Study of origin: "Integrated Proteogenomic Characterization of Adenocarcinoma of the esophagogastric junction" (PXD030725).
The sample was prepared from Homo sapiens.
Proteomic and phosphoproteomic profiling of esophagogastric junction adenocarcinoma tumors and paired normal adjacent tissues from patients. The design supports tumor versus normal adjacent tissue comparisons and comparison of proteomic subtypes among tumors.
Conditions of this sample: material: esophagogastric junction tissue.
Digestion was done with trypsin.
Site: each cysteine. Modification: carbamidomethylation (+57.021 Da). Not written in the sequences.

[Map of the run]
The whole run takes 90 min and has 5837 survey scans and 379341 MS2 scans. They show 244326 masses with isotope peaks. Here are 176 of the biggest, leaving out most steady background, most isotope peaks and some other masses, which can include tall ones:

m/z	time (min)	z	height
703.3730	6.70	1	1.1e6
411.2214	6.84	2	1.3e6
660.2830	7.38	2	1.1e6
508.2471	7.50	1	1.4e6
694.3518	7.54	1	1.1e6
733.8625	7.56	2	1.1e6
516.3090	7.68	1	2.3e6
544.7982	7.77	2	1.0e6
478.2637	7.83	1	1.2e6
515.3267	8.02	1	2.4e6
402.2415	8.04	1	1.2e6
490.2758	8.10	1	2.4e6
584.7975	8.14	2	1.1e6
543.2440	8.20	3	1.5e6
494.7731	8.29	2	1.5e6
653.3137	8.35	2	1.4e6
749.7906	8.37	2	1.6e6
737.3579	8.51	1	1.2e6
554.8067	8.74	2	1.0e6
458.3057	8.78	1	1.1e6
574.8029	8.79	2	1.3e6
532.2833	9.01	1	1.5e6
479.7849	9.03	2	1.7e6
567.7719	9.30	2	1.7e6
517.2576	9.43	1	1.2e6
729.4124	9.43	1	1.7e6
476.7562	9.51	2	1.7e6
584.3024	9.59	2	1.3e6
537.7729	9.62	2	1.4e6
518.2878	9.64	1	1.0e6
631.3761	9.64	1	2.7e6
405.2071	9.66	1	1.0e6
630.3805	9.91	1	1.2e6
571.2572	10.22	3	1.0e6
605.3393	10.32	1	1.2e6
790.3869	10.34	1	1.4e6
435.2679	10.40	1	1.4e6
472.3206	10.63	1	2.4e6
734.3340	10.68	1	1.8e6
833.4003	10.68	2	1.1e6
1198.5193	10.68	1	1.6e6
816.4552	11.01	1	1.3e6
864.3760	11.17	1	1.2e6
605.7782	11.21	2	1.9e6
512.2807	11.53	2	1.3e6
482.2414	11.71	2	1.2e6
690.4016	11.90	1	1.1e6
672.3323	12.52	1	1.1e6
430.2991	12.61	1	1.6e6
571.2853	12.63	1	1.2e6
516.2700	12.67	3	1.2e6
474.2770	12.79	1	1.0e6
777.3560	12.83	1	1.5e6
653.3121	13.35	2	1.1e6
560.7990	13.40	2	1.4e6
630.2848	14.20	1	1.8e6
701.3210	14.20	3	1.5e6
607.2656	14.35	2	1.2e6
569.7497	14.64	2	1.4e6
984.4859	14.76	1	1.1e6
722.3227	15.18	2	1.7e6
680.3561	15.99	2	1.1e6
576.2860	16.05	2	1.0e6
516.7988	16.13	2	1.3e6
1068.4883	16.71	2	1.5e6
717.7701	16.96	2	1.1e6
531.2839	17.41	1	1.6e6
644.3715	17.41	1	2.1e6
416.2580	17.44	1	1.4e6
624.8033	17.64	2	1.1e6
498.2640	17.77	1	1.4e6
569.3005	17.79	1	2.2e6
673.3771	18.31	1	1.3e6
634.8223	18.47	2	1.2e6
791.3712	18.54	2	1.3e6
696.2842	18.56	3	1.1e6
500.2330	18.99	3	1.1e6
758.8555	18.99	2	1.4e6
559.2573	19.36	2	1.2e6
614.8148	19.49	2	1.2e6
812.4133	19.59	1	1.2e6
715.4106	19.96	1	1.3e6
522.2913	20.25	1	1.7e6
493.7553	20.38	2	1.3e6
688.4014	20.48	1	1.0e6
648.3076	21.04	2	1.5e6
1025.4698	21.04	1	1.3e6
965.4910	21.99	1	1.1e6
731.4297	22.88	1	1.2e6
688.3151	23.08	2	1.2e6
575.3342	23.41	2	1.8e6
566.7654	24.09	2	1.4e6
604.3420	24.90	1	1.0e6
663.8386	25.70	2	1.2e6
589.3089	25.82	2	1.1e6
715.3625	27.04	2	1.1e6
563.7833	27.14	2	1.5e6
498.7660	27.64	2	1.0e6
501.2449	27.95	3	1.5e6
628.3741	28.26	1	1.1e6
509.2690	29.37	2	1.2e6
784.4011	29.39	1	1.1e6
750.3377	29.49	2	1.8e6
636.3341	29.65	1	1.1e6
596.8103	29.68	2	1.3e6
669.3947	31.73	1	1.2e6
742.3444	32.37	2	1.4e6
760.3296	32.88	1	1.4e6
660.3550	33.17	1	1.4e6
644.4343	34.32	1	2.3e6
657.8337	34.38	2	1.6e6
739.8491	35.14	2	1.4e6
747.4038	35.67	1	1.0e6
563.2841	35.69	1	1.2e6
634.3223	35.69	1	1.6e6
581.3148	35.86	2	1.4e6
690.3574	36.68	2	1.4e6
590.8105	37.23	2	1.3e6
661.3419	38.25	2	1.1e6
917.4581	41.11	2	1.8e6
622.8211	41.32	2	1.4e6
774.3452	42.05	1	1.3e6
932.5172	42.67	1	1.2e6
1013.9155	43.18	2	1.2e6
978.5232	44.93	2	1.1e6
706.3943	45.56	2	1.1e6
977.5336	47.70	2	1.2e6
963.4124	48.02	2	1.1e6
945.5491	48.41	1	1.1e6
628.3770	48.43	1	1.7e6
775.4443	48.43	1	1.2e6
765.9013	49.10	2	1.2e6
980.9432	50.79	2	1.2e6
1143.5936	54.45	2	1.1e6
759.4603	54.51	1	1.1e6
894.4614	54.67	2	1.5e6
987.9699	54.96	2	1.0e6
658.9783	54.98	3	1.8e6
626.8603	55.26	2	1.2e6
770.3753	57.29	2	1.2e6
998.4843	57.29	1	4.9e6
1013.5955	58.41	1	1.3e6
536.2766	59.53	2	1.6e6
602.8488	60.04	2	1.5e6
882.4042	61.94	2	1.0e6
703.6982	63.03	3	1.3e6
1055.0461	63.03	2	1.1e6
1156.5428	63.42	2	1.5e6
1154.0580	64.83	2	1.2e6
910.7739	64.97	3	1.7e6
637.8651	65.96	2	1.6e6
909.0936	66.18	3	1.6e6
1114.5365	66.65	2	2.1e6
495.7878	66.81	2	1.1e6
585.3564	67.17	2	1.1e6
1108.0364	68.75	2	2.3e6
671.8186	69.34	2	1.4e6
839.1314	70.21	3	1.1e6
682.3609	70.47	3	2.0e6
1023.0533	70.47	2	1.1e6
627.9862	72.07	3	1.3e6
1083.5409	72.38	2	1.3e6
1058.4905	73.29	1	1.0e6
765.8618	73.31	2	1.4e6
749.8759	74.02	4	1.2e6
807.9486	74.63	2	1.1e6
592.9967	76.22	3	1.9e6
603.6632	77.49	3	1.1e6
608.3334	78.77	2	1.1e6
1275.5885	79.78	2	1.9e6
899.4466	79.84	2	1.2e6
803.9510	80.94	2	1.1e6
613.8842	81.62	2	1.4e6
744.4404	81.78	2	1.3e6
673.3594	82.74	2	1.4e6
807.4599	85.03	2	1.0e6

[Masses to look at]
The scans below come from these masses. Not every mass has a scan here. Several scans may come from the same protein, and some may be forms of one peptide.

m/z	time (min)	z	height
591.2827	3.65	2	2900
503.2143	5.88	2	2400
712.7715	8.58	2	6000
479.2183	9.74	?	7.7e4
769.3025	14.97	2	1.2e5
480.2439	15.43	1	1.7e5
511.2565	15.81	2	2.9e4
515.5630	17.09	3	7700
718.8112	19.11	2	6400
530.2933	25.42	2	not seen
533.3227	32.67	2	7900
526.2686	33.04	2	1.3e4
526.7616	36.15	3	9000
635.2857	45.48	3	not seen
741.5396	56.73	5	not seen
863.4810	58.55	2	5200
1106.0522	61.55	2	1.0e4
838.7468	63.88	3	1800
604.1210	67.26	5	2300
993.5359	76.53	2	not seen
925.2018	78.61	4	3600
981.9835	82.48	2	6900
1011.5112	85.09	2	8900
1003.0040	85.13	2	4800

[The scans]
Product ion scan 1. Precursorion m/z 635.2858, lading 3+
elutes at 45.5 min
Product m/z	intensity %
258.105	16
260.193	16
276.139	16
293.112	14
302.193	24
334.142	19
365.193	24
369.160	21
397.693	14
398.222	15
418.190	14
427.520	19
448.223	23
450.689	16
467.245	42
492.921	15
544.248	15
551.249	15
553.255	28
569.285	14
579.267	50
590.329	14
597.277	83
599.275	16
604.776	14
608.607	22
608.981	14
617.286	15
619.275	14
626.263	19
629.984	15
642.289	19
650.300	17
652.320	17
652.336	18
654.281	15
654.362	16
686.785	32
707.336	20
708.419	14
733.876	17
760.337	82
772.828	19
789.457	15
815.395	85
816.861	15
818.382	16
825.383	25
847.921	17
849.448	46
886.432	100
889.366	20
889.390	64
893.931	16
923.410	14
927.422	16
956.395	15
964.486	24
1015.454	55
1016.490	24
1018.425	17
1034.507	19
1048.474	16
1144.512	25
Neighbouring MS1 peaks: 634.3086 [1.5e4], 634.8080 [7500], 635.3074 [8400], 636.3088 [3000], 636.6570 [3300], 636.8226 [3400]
Peptide call: HVQTMYEEAYNDYLK
Reliability: 99%
Assigned peaks:
y2	260.193
y5	652.336
y6	815.395
y7	886.432
y8	1015.454
y9	1144.512
y10++	654.281
b3	365.193
b5	597.277
b6	760.337
b7	889.390
b8	1018.425
b4-H2O	448.223
b5-H2O	579.267
a5	569.285
int YE	293.112

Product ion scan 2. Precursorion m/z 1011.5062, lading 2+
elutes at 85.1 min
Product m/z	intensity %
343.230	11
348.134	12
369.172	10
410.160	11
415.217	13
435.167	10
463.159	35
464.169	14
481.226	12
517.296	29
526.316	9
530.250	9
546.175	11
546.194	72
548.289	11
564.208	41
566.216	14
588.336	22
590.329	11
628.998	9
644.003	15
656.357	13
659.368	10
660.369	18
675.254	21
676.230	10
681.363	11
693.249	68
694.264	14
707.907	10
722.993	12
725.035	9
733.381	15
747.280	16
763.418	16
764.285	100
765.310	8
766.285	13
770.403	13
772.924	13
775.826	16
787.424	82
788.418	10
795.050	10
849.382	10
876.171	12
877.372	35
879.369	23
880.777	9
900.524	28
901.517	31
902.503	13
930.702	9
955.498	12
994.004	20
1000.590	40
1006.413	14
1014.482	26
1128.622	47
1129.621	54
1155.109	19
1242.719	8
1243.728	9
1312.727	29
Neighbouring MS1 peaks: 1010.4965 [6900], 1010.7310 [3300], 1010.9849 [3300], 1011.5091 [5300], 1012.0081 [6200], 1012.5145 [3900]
Peptide call: QMGYTEAIEVIQAASSPVK
Reliability: 90%
Assigned peaks:
y3	343.230
y5	517.296
y6	588.336
y7	659.368
y8	787.424
y9	900.524
y11	1128.622
y13	1312.727
y8-NH3	770.403
y15-NH3++	763.418
b4-NH3	463.159
b5-NH3	564.208
b6-NH3	693.249
b7-NH3	764.285
b8-NH3	877.372
b9-NH3	1006.413
int TEAI	415.217
y11 iso1	1129.621

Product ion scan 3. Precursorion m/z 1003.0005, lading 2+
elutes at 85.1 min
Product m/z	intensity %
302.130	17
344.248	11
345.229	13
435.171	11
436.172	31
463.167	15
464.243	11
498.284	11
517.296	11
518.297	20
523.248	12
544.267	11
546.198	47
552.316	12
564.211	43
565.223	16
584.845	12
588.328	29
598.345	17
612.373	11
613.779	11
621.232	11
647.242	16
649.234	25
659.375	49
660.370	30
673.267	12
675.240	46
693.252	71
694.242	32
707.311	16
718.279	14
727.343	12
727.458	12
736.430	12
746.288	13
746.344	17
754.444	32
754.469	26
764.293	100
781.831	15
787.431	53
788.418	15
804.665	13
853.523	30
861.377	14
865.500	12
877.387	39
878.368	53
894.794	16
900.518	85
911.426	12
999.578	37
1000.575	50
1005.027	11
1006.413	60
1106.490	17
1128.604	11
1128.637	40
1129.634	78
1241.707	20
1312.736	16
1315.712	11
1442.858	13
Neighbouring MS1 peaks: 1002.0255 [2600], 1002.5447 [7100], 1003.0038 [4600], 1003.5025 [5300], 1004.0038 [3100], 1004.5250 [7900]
Against scan 2, this peptide measures about 17.01 Da lighter. The peaks in common include scan 2's y5, y6, y7, y8, y9, y11 and y13.
Peptide call: (-17.03)-QMGYTEAIEVIQAASSPVK
Reliability: 99%
Assigned peaks:
y5	517.296
y6	588.328
y7	659.375
y8	787.431
y9	900.518
y10	999.578
y11	1128.637
y12	1241.707
y13	1312.736
b4	463.167
b5	564.211
b6	693.252
b7	764.293
b8	877.387
b9	1006.413
b5-H2O	546.198
b6-H2O	675.240
b7-H2O	746.288
a4	435.171

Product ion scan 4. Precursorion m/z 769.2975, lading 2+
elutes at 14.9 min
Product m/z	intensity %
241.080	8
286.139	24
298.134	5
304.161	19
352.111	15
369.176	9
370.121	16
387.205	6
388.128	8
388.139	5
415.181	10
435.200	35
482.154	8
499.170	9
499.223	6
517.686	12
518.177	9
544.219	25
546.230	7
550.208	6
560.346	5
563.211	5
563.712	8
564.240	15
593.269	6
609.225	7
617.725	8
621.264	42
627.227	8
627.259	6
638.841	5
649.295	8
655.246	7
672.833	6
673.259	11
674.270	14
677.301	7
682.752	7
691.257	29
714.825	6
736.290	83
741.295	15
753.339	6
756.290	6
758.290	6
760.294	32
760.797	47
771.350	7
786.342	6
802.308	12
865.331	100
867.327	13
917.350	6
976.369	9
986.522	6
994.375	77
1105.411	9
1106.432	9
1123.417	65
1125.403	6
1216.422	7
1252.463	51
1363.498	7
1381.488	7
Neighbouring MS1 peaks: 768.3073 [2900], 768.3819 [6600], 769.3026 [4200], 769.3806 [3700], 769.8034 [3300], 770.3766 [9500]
Peptide call: GVEEEEEDGEMRE
Reliability: 99%
Assigned peaks:
y2	304.161
y3	435.200
y4	564.240
y5	621.264
y6	736.290
y7	865.331
y8	994.375
y9	1123.417
y10	1252.463
y11	1381.488
y11++	691.257
b3	286.139
b4	415.181
b5	544.219
b6	673.259
b7	802.308
y4-H2O	546.230
y8-H2O	976.369
y9-H2O	1105.411
y10-H2O++	617.725
y11-H2O	1363.498
b11-H2O	1216.422
precursor-H2O++	760.294
precursor-H2O++ iso1	760.797

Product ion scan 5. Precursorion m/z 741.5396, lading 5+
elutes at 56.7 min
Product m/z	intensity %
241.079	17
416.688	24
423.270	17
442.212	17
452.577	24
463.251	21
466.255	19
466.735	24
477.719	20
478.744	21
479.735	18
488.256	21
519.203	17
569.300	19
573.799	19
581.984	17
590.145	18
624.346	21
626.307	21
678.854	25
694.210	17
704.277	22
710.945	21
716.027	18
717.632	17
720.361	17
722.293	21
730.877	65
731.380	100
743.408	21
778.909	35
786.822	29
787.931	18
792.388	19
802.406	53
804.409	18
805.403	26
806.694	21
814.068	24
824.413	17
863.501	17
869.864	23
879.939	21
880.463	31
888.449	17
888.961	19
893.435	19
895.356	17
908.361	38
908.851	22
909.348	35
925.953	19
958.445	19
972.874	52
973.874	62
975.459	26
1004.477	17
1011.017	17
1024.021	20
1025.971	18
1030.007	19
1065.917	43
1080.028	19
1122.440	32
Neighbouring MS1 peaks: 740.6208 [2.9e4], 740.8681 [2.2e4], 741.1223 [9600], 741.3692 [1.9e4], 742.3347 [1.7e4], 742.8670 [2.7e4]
Peptide call: HGSYDSLASDHSGQEDEEWLSQVEIVTHTGPHR
Reliability: 90%
Assigned peaks:
y4	466.255
y7	805.403
y10++	573.799
y13++	730.877
y15++	880.463
y25+++	958.445
b17++	908.361
b18++	972.874
b19++	1065.917
b19+++	710.945
b20++	1122.440
y12-NH3++	678.854
y14-NH3++	778.909
y13++ iso1	731.380

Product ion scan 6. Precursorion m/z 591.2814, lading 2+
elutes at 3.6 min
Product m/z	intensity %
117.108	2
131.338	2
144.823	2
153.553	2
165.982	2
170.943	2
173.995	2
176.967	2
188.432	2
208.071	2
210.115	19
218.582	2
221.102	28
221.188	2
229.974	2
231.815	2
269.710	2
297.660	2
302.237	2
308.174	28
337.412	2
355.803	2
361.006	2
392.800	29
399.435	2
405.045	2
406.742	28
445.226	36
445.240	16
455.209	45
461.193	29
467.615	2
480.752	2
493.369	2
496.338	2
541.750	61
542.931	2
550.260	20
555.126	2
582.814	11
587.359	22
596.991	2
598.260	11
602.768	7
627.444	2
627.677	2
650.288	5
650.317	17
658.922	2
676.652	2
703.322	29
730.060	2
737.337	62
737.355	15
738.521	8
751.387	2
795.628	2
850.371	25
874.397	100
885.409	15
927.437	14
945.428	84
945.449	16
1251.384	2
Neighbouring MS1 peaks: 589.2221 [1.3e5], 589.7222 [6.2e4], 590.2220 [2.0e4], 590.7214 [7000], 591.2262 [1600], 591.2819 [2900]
Peptide call: VHAHSTTDSAR
Reliability: 98%
Assigned peaks:
y6	650.317
y7	737.337
y8	874.397
y9	945.449
y10++	541.750
b3	308.174
b4	445.226
y9-H2O	927.437

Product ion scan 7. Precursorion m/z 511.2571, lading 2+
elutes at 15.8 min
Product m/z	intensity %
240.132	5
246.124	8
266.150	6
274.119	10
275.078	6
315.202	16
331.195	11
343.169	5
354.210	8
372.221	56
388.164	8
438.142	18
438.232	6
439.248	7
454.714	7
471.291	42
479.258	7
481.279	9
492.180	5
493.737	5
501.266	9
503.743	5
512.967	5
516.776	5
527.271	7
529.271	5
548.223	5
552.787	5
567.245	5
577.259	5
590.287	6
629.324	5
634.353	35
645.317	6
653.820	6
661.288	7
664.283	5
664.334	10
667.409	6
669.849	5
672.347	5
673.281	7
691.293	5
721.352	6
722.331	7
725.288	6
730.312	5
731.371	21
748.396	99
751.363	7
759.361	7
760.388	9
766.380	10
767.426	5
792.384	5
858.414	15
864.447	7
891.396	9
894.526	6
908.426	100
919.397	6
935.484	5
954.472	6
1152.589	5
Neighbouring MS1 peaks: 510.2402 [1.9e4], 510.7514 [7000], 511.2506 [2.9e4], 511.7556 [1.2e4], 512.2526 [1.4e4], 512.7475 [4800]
Peptide call: ICNYVGPAK
Reliability: 99%
Assigned peaks:
y3	315.202
y4	372.221
y5	471.291
y6	634.353
y7	748.396
y8	908.426
y8++	454.714
b2	274.119
b3	388.164
y4-H2O	354.210
y7-NH3	731.371
y8-NH3	891.396
a2	246.124
int CN	275.078
int CNY	438.142

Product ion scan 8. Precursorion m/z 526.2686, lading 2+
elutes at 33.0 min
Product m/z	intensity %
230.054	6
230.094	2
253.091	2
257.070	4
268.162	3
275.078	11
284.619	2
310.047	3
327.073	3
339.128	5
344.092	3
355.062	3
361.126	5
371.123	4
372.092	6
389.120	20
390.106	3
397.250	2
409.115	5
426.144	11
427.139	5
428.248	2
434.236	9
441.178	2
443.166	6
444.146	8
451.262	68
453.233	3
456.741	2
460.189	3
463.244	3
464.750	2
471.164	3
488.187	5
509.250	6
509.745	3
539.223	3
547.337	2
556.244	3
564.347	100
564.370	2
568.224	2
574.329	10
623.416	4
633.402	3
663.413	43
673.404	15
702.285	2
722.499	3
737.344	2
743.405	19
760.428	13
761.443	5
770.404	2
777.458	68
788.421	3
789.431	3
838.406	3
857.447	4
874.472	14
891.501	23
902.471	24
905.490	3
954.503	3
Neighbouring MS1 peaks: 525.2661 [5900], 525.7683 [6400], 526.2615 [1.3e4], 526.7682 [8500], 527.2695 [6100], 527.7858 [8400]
Peptide call: CNNVLYIR
Reliability: 99%
Assigned peaks:
y3	451.262
y4	564.347
y5	663.413
y6	777.458
y7	891.501
b2	275.078
b3	389.120
b4	488.187
y3-NH3	434.236
y6-NH3	760.428
y7-NH3	874.472
b2-H2O	257.070
b3-NH3	372.092
b4-NH3	471.164
a3	361.126

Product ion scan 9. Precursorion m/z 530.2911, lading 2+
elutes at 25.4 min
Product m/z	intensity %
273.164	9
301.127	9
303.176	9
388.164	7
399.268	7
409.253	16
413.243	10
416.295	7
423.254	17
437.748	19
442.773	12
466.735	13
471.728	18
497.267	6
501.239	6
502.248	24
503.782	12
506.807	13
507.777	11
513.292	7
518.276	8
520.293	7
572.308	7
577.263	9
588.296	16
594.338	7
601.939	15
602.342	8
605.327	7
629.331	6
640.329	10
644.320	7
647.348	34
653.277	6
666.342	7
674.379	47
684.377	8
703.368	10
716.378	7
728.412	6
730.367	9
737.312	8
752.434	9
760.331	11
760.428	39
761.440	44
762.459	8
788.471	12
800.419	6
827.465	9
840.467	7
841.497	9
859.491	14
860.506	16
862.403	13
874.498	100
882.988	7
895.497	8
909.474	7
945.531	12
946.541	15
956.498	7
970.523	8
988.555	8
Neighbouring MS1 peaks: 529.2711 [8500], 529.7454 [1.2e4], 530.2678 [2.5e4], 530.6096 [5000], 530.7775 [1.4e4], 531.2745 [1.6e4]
Peptide call: AEVLSHYIK
Reliability: 99%
Assigned peaks:
y3	423.254
y5	647.348
y6	760.428
y7	859.491
y8	988.555
b4	413.243
y5-H2O	629.331
y7-H2O	841.497
y8-H2O	970.523

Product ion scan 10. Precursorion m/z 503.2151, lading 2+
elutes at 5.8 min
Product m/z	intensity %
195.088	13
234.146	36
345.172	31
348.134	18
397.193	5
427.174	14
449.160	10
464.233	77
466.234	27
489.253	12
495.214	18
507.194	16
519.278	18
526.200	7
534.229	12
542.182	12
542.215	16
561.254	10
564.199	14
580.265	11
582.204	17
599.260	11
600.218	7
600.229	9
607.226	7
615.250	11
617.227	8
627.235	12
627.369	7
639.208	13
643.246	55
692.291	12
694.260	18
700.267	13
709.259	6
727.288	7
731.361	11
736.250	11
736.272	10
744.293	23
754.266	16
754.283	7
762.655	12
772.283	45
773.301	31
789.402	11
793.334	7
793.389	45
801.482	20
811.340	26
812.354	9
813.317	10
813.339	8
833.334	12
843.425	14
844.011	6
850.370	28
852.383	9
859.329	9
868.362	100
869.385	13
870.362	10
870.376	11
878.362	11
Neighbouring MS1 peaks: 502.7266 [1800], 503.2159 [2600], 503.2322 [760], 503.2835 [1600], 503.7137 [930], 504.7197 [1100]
Peptide call: HGTMDTESK
Reliability: 99%
Assigned peaks:
y2	234.146
y4	464.233
y7	811.340
y8	868.362
b2	195.088
b4	427.174
b6	643.246
b7	772.283
b8	859.329
y3-H2O	345.172
y5-H2O	561.254
y6-H2O	692.291
y7-H2O	793.334
y8-H2O	850.370
b7-H2O	754.283
a6	615.250
a7	744.293

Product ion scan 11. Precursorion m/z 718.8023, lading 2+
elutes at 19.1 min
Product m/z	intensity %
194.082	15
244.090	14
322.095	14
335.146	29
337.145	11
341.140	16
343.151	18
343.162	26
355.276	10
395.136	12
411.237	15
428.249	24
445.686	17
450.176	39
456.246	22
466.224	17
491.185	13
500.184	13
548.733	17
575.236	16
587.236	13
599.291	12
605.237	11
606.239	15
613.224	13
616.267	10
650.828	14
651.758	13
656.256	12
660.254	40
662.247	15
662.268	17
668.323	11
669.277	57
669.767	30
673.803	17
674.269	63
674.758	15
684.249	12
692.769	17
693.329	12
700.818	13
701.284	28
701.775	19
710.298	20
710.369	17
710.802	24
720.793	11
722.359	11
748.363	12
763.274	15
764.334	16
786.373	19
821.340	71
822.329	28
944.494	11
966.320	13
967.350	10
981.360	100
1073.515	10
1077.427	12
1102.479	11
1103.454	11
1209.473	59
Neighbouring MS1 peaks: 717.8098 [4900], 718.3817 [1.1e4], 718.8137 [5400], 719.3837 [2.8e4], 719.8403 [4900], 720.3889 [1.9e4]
Peptide call: VQDICFSHDCR
Reliability: 99%
Assigned peaks:
y2	335.146
y3	450.176
y4	587.236
y5	674.269
y6	821.340
y7	981.360
y7++	491.185
y9	1209.473
y9++	605.237
y10++	669.277
b3	343.162
b4	456.246
b5	616.267
b9	1102.479
y5-H2O	656.256
y8-NH3	1077.427
y10-H2O++	660.254
a4	428.249
precursor-NH3++	710.298
int CFS	395.136
precursor-NH3++ iso1	710.802

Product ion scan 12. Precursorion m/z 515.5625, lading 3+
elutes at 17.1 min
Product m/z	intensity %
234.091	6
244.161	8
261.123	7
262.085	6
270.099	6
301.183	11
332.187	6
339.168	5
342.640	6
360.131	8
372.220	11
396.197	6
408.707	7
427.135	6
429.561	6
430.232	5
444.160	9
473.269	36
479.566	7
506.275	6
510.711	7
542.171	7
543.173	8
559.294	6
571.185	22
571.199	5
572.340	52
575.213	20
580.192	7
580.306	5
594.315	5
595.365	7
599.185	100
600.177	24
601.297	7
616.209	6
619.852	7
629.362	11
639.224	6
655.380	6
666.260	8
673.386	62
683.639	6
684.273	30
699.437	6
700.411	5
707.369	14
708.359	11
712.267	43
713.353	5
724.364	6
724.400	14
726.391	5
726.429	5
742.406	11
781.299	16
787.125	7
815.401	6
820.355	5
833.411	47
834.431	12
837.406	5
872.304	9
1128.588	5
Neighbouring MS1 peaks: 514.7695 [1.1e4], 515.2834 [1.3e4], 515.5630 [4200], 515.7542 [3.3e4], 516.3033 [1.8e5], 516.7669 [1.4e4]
Peptide call: HCEDGICTVTAGPK
Reliability: 99%
Assigned peaks:
y2	244.161
y3	301.183
y4	372.220
y5	473.269
y6	572.340
y7	673.386
y8	833.411
b3	427.135
b4	542.171
b5	599.185
b6	712.267
b7	872.304
y7-H2O	655.380
y8-H2O	815.401
y8-NH3++	408.707
a2	270.099
a6	684.273
int CT-CO	234.091
int CT	262.085

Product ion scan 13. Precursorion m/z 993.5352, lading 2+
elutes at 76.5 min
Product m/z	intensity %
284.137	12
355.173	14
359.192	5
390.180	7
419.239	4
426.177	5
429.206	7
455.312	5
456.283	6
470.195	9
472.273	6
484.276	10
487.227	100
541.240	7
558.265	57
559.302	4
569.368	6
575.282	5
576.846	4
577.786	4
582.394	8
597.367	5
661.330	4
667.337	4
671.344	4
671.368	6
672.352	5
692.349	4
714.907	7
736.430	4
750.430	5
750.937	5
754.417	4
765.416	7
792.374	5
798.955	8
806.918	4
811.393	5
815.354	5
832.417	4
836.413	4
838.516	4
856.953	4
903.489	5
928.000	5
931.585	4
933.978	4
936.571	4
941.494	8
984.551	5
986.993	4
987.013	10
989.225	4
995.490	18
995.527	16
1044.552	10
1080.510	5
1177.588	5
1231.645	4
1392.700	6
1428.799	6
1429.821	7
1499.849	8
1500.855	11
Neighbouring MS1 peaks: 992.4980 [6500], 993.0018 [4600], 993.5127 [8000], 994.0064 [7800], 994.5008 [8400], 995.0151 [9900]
Peptide call: VGLAIKPGTSVEYLAPWAN
Reliability: 85%
Competing matches: something unlisted, 15%
Assigned peaks:
y3	390.180
y4	487.227
y5	558.265
y6	671.344
b6	582.394
b12++	576.846
b14	1428.799
b14++	714.907
b15	1499.849
b15++	750.430
b16++	798.955
y4-NH3	470.195
y5-NH3	541.240
precursor-H2O++	984.551
int PW	284.137
int APW	355.173
b15++ iso1	750.937
b15 iso1	1500.855

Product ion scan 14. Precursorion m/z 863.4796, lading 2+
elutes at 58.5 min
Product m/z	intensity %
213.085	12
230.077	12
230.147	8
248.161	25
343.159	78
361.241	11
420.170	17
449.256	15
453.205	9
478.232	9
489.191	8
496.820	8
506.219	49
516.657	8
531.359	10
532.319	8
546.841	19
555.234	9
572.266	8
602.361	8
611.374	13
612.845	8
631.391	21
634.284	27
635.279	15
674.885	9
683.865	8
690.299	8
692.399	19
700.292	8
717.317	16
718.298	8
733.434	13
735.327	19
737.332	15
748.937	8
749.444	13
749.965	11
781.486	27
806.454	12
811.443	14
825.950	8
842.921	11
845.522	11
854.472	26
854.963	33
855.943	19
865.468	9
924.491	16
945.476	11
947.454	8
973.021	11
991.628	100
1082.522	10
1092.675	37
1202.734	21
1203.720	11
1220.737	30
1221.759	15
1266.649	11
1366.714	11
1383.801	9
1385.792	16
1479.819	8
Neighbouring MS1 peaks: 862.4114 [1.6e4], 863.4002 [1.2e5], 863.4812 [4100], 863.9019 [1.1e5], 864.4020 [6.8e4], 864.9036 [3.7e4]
Peptide call: NDLYQTPLHLAVITK
Reliability: 99%
Assigned peaks:
y2	248.161
y3	361.241
y5	531.359
y7	781.486
y9	991.628
y10	1092.675
y10++	546.841
y11	1220.737
y12	1383.801
y12++	692.399
y13++	748.937
y14++	806.454
b2	230.077
b3	343.159
b4	506.219
b5	634.284
b6	735.327
b8	945.476
b9	1082.522
b11	1266.649
y2-H2O	230.147
y11-H2O	1202.734
y11-NH3	1203.720
y11-NH3++	602.361
b4-NH3	489.191
b6-H2O	717.317
b6-NH3	718.298
a4	478.232
precursor-H2O++	854.472
precursor-NH3++	854.963
int PLHLA	532.319
int PLHLAV	631.391
y13++ iso1	749.444

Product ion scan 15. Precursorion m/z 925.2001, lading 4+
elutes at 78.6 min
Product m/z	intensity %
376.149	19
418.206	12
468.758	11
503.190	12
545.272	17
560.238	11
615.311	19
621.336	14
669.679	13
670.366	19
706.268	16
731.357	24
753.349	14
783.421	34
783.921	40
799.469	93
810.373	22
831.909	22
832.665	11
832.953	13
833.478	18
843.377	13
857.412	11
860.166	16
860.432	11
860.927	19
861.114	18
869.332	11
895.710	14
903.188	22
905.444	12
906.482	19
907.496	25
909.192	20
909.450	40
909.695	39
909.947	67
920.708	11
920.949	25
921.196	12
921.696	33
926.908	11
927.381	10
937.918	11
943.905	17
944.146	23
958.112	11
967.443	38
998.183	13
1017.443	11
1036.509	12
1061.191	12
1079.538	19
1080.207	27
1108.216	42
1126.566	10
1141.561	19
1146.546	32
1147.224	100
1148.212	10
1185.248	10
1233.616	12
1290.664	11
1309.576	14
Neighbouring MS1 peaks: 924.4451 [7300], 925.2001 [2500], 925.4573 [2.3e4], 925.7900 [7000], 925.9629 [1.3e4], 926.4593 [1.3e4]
Peptide call: M(+15.99)LDSGADYLHLDVMDGHFVPNITFGHPVVESLR
Reliability: 90%
Assigned peaks:
y7	799.469
y8++	468.758
y11++	621.336
y14++	783.421
y15++	832.953
y16++	906.482
y20++	1126.566
y22++	1233.616
y23+++	860.432
y26+++	998.183
y27+++	1036.509
y30+++	1108.216
y31+++	1146.546
y31++++	860.166
b3	376.149
b7	706.268
b8	869.332
b10++	560.238
b17++	943.905
b18++	1017.443
precursor-CH4SO++++	909.192
precursor-H2O++++	920.708
precursor-NH3++++	920.949
y14++ iso1	783.921
precursor-CH4SO++++ iso1	909.450
precursor-CH4SO++++ iso2	909.695
precursor-CH4SO++++ iso3	909.947
precursor-NH3++++ iso1	921.196

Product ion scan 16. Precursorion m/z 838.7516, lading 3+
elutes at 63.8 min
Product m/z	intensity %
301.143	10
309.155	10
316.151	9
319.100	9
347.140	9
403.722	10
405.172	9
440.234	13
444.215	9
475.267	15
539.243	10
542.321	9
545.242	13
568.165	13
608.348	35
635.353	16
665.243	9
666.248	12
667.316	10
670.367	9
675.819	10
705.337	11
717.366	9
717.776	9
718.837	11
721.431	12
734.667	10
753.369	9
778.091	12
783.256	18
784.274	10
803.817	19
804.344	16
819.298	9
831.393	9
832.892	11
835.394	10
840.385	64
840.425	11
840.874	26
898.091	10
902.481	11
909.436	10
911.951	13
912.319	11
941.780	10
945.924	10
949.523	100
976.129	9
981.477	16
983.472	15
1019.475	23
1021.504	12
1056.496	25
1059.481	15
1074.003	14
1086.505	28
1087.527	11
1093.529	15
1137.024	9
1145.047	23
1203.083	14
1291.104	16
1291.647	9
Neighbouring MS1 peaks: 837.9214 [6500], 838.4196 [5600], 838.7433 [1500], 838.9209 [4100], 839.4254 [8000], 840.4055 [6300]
Peptide call: IISDLQQSCEYDIPMLPHVQK
Reliability: 90%
Assigned peaks:
y5	608.348
y6	721.431
y8	949.523
y8++	475.267
b5	542.321
b6	670.367

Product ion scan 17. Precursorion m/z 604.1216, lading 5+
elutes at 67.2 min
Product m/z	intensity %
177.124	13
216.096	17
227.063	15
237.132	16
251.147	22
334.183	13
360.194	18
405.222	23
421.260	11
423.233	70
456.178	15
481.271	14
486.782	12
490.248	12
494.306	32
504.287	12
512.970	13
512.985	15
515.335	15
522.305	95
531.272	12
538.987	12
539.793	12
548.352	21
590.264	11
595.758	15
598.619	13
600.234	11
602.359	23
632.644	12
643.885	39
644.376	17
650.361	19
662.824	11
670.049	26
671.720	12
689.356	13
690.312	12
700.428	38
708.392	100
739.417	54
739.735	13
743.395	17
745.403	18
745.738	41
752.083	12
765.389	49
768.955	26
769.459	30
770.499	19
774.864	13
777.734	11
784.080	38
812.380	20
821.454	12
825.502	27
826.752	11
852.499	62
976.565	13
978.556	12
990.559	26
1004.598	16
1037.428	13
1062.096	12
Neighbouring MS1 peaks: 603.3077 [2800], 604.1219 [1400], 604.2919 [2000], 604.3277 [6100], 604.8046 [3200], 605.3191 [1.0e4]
Peptide call: HLTAVQDEN(+0.98)GDSVLHLAIIHLHSQLVR
Reliability: 85%
Competing matches: something unlisted, 15%
Assigned peaks:
y5	602.359
y6	739.417
y7	852.499
y11++	643.885
y12++	700.428
y13++	768.955
y13+++	512.970
y14++	825.502
y18+++	670.049
y19+++	708.392
b2	251.147
b4	423.233
b5	522.305
b6	650.361
b7	765.389
b3-H2O	334.183
b4-H2O	405.222
b5-H2O	504.287
a5	494.306
int SQ	216.096
y13++ iso1	769.459

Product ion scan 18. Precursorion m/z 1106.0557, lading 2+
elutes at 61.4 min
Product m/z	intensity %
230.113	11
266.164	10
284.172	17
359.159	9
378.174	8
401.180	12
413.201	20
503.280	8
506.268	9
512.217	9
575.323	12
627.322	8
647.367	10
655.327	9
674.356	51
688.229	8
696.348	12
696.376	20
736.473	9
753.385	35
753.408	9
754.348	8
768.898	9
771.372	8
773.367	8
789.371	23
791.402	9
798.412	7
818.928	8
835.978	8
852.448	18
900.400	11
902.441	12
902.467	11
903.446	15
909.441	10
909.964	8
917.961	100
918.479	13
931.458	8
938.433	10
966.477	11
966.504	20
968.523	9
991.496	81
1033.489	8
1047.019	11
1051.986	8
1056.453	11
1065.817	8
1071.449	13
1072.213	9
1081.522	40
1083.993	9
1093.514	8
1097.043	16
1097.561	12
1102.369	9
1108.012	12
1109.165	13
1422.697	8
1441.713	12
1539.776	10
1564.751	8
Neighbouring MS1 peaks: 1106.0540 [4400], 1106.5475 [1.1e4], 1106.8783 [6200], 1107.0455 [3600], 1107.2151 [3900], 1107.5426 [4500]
Peptide call: TQFPSLDIEVDGGVGPDTVHK
Reliability: 99%
Assigned peaks:
y2	284.172
y6	696.376
y7	753.385
y8	852.448
y10	966.504
y11	1081.522
y13++	655.327
y14	1422.697
y18++	917.961
y19++	991.496
b2	230.113
b6	674.356
b7	789.371
b8	902.467
y18-NH3++	909.441
y20-NH3++	1047.019
b7-H2O	771.372
b14-NH3	1441.713
precursor-H2O++	1097.043
int PSLD	413.201

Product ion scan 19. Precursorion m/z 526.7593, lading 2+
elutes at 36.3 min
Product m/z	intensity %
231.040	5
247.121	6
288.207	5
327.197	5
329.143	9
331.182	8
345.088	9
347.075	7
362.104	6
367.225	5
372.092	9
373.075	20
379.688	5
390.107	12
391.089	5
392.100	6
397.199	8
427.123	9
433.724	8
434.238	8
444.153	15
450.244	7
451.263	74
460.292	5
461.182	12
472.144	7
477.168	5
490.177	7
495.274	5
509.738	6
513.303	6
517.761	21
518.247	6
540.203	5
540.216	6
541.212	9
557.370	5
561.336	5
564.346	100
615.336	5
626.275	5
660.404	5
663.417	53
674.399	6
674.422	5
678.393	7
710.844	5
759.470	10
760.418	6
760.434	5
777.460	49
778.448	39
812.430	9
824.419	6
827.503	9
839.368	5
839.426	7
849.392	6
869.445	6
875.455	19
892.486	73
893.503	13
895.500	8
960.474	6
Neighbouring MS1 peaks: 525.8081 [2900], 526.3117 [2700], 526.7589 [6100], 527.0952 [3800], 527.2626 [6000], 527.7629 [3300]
Relative to scan 8, the neutral mass is about 0.98 Da heavier. The peaks in common include scan 8's y3, y4, y5 and y6. Shifted by that mass: that scan's b3 to 390.107, y7 to 892.486.
Peptide call: CN(+0.98)NVLYIR
Reliability: 85%
Competing matches: CNN(+0.98)VLYIR, 10%
The peaks do not settle the modification site.
Assigned peaks for the first candidate:
y3	451.263
y4	564.346
y5	663.417
y6	777.460
y7	892.486
b3	390.107
y3-NH3	434.238
y6-NH3	760.434
y7-NH3	875.455
b3-H2O	372.092
b4-NH3	472.144
precursor-H2O++	517.761
precursor-NH3++	518.247
int N(+0.98)NV	329.143

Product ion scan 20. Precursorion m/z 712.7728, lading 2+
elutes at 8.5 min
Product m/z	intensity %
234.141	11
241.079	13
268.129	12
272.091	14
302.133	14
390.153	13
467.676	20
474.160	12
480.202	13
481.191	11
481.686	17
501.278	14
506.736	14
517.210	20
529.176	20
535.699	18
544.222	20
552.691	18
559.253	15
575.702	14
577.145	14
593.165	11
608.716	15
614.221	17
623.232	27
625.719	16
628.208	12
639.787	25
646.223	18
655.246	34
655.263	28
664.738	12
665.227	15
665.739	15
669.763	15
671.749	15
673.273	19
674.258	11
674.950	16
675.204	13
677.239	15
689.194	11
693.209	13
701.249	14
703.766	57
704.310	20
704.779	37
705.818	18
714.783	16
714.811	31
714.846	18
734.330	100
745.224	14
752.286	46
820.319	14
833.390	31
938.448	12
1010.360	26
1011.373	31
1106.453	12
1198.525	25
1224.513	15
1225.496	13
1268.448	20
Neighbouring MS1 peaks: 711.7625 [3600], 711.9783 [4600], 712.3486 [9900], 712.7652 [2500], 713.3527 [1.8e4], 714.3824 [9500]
Against scan 4, the neutral mass is about 113.05 Da lighter. Recurring here: scan 4's b5 and b6. Shifted by that mass: scan 4's y7 to 752.286 (y6 here), y9 to 1010.360 (y8 here), y11 to 1268.448 (y10 here).
Peptide call: GVEEEEEDGEM(+15.99)R
Reliability: 90%
Assigned peaks:
y6	752.286
y8	1010.360
y10	1268.448
b5	544.222
b6	673.273
y10-H2O++	625.719
b3-H2O	268.129
b6-H2O	655.263
precursor-H2O++	703.766

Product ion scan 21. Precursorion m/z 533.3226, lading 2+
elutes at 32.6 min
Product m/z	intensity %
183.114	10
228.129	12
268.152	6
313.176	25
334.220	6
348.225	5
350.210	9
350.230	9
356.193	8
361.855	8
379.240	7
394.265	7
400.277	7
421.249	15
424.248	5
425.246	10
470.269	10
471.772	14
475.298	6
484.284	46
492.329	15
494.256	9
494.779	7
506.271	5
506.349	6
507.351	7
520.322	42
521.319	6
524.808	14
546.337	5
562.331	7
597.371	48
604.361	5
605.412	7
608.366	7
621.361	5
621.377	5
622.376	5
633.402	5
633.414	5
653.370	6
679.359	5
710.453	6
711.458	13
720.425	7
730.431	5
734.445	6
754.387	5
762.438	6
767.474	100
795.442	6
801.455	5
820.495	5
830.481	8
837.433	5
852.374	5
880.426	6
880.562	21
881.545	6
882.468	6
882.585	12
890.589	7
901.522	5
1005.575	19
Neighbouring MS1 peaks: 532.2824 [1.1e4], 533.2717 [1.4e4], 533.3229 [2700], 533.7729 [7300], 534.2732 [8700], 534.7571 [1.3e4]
Peptide call: ANLGILHVTK
Reliability: 99%
Assigned peaks:
y4	484.284
y5	597.371
y6	710.453
y7	767.474
y8	880.562
b4	356.193
b8-NH3	801.455
b9-H2O	901.522
precursor-NH3++	524.808

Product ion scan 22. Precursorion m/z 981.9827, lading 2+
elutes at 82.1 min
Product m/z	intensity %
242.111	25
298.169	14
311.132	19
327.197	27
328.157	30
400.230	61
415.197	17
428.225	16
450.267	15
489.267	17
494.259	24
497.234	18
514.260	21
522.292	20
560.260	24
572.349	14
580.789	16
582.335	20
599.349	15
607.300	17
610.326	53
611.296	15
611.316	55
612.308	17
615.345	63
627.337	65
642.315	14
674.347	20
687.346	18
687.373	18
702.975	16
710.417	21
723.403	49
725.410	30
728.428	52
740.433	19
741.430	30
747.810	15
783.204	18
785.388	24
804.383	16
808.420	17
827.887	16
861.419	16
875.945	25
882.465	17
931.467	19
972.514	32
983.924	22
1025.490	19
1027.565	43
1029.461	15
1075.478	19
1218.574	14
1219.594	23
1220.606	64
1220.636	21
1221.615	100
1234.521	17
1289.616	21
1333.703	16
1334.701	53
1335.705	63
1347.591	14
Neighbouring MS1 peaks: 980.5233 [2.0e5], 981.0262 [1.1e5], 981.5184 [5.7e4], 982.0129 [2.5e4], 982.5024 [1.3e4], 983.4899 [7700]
Peptide call: GPSLLFLDEMDALCPQR via the M+1 peak
Reliability: 95%
Assigned peaks:
y3	400.230
y4	560.260
y10	1234.521
y11	1347.591
y13++	804.383
b3	242.111
b6	615.345
b7	728.428
b9	972.514
b11	1218.574
b12	1289.616
b5-H2O	450.267
b7-H2O	710.417
int LFLD	489.267

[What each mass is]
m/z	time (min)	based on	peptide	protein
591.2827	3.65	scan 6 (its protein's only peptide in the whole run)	VHAHSTTDSAR	GPR39 (rests on one peptide)
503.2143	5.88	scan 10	HGTMDTESK	NFKB1
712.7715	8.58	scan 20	GVEEEEEDGEM(+15.99)R	SNRPF
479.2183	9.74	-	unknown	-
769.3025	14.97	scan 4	GVEEEEEDGEMRE	SNRPF
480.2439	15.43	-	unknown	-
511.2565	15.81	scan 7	ICNYVGPAK	NFKB1
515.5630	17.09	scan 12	HCEDGICTVTAGPK	NFKB1
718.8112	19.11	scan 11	VQDICFSHDCR	BCAS3
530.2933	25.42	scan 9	AEVLSHYIK	RALGPS2
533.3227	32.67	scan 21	ANLGILHVTK	NFKB1
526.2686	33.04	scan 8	CNNVLYIR	SNRPF
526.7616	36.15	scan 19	CN(+0.98)NVLYIR (site uncertain)	SNRPF
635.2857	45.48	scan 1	HVQTMYEEAYNDYLK	TSPAN2
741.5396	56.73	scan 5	HGSYDSLASDHSGQEDEEWLSQVEIVTHTGPHR	BCAS3
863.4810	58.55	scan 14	NDLYQTPLHLAVITK	NFKB1
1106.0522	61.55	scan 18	TQFPSLDIEVDGGVGPDTVHK	RPE
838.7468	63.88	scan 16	IISDLQQSCEYDIPMLPHVQK	RALGPS2
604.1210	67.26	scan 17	HLTAVQDEN(+0.98)GDSVLHLAIIHLHSQLVR	NFKB1
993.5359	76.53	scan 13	VGLAIKPGTSVEYLAPWAN	RPE (or a close relative)
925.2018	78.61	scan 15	M(+15.99)LDSGADYLHLDVMDGHFVPNITFGHPVVESLR	RPE (or a close relative)
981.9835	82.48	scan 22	GPSLLFLDEMDALCPQR via the M+1 peak	AFG2B
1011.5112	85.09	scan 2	QMGYTEAIEVIQAASSPVK	NFKB1
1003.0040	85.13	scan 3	(-17.03)-QMGYTEAIEVIQAASSPVK	NFKB1

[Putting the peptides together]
- Scans 2, 3, 7, 10, 12, 14, 17 and 21: 7 peptides of Nuclear factor NF-kappa-B p105 subunit (NFKB1, P19838). These scans cover residues 86-94, 117-130, 137-146, 432-440, 534-560, 579-593 and 878-896 of its 968 residues.
- Scans 4, 8, 19 and 20: 3 peptides of Small nuclear ribonucleoprotein F (SNRPF, P62306). These scans cover residues 66-86 of its 86 residues.
- Scans 5 and 11: 2 peptides of BCAS3 microtubule associated cell migration factor (BCAS3, Q9H6U6). These scans cover residues 408-418 and 704-736 of its 928 residues.
- Scans 9 and 16: 2 peptides of Ras-specific guanine nucleotide-releasing factor RalGPS2 (RALGPS2, Q86X27). These scans cover residues 118-126 and 238-258 of its 583 residues.
- Scans 13, 15 and 18: 3 peptides of Ribulose-phosphate 3-epimerase (RPE, Q96AT9). These scans cover residues 26-58, 115-133 and 165-185 of its 228 residues. 2 of the peptides could also come from a close relative.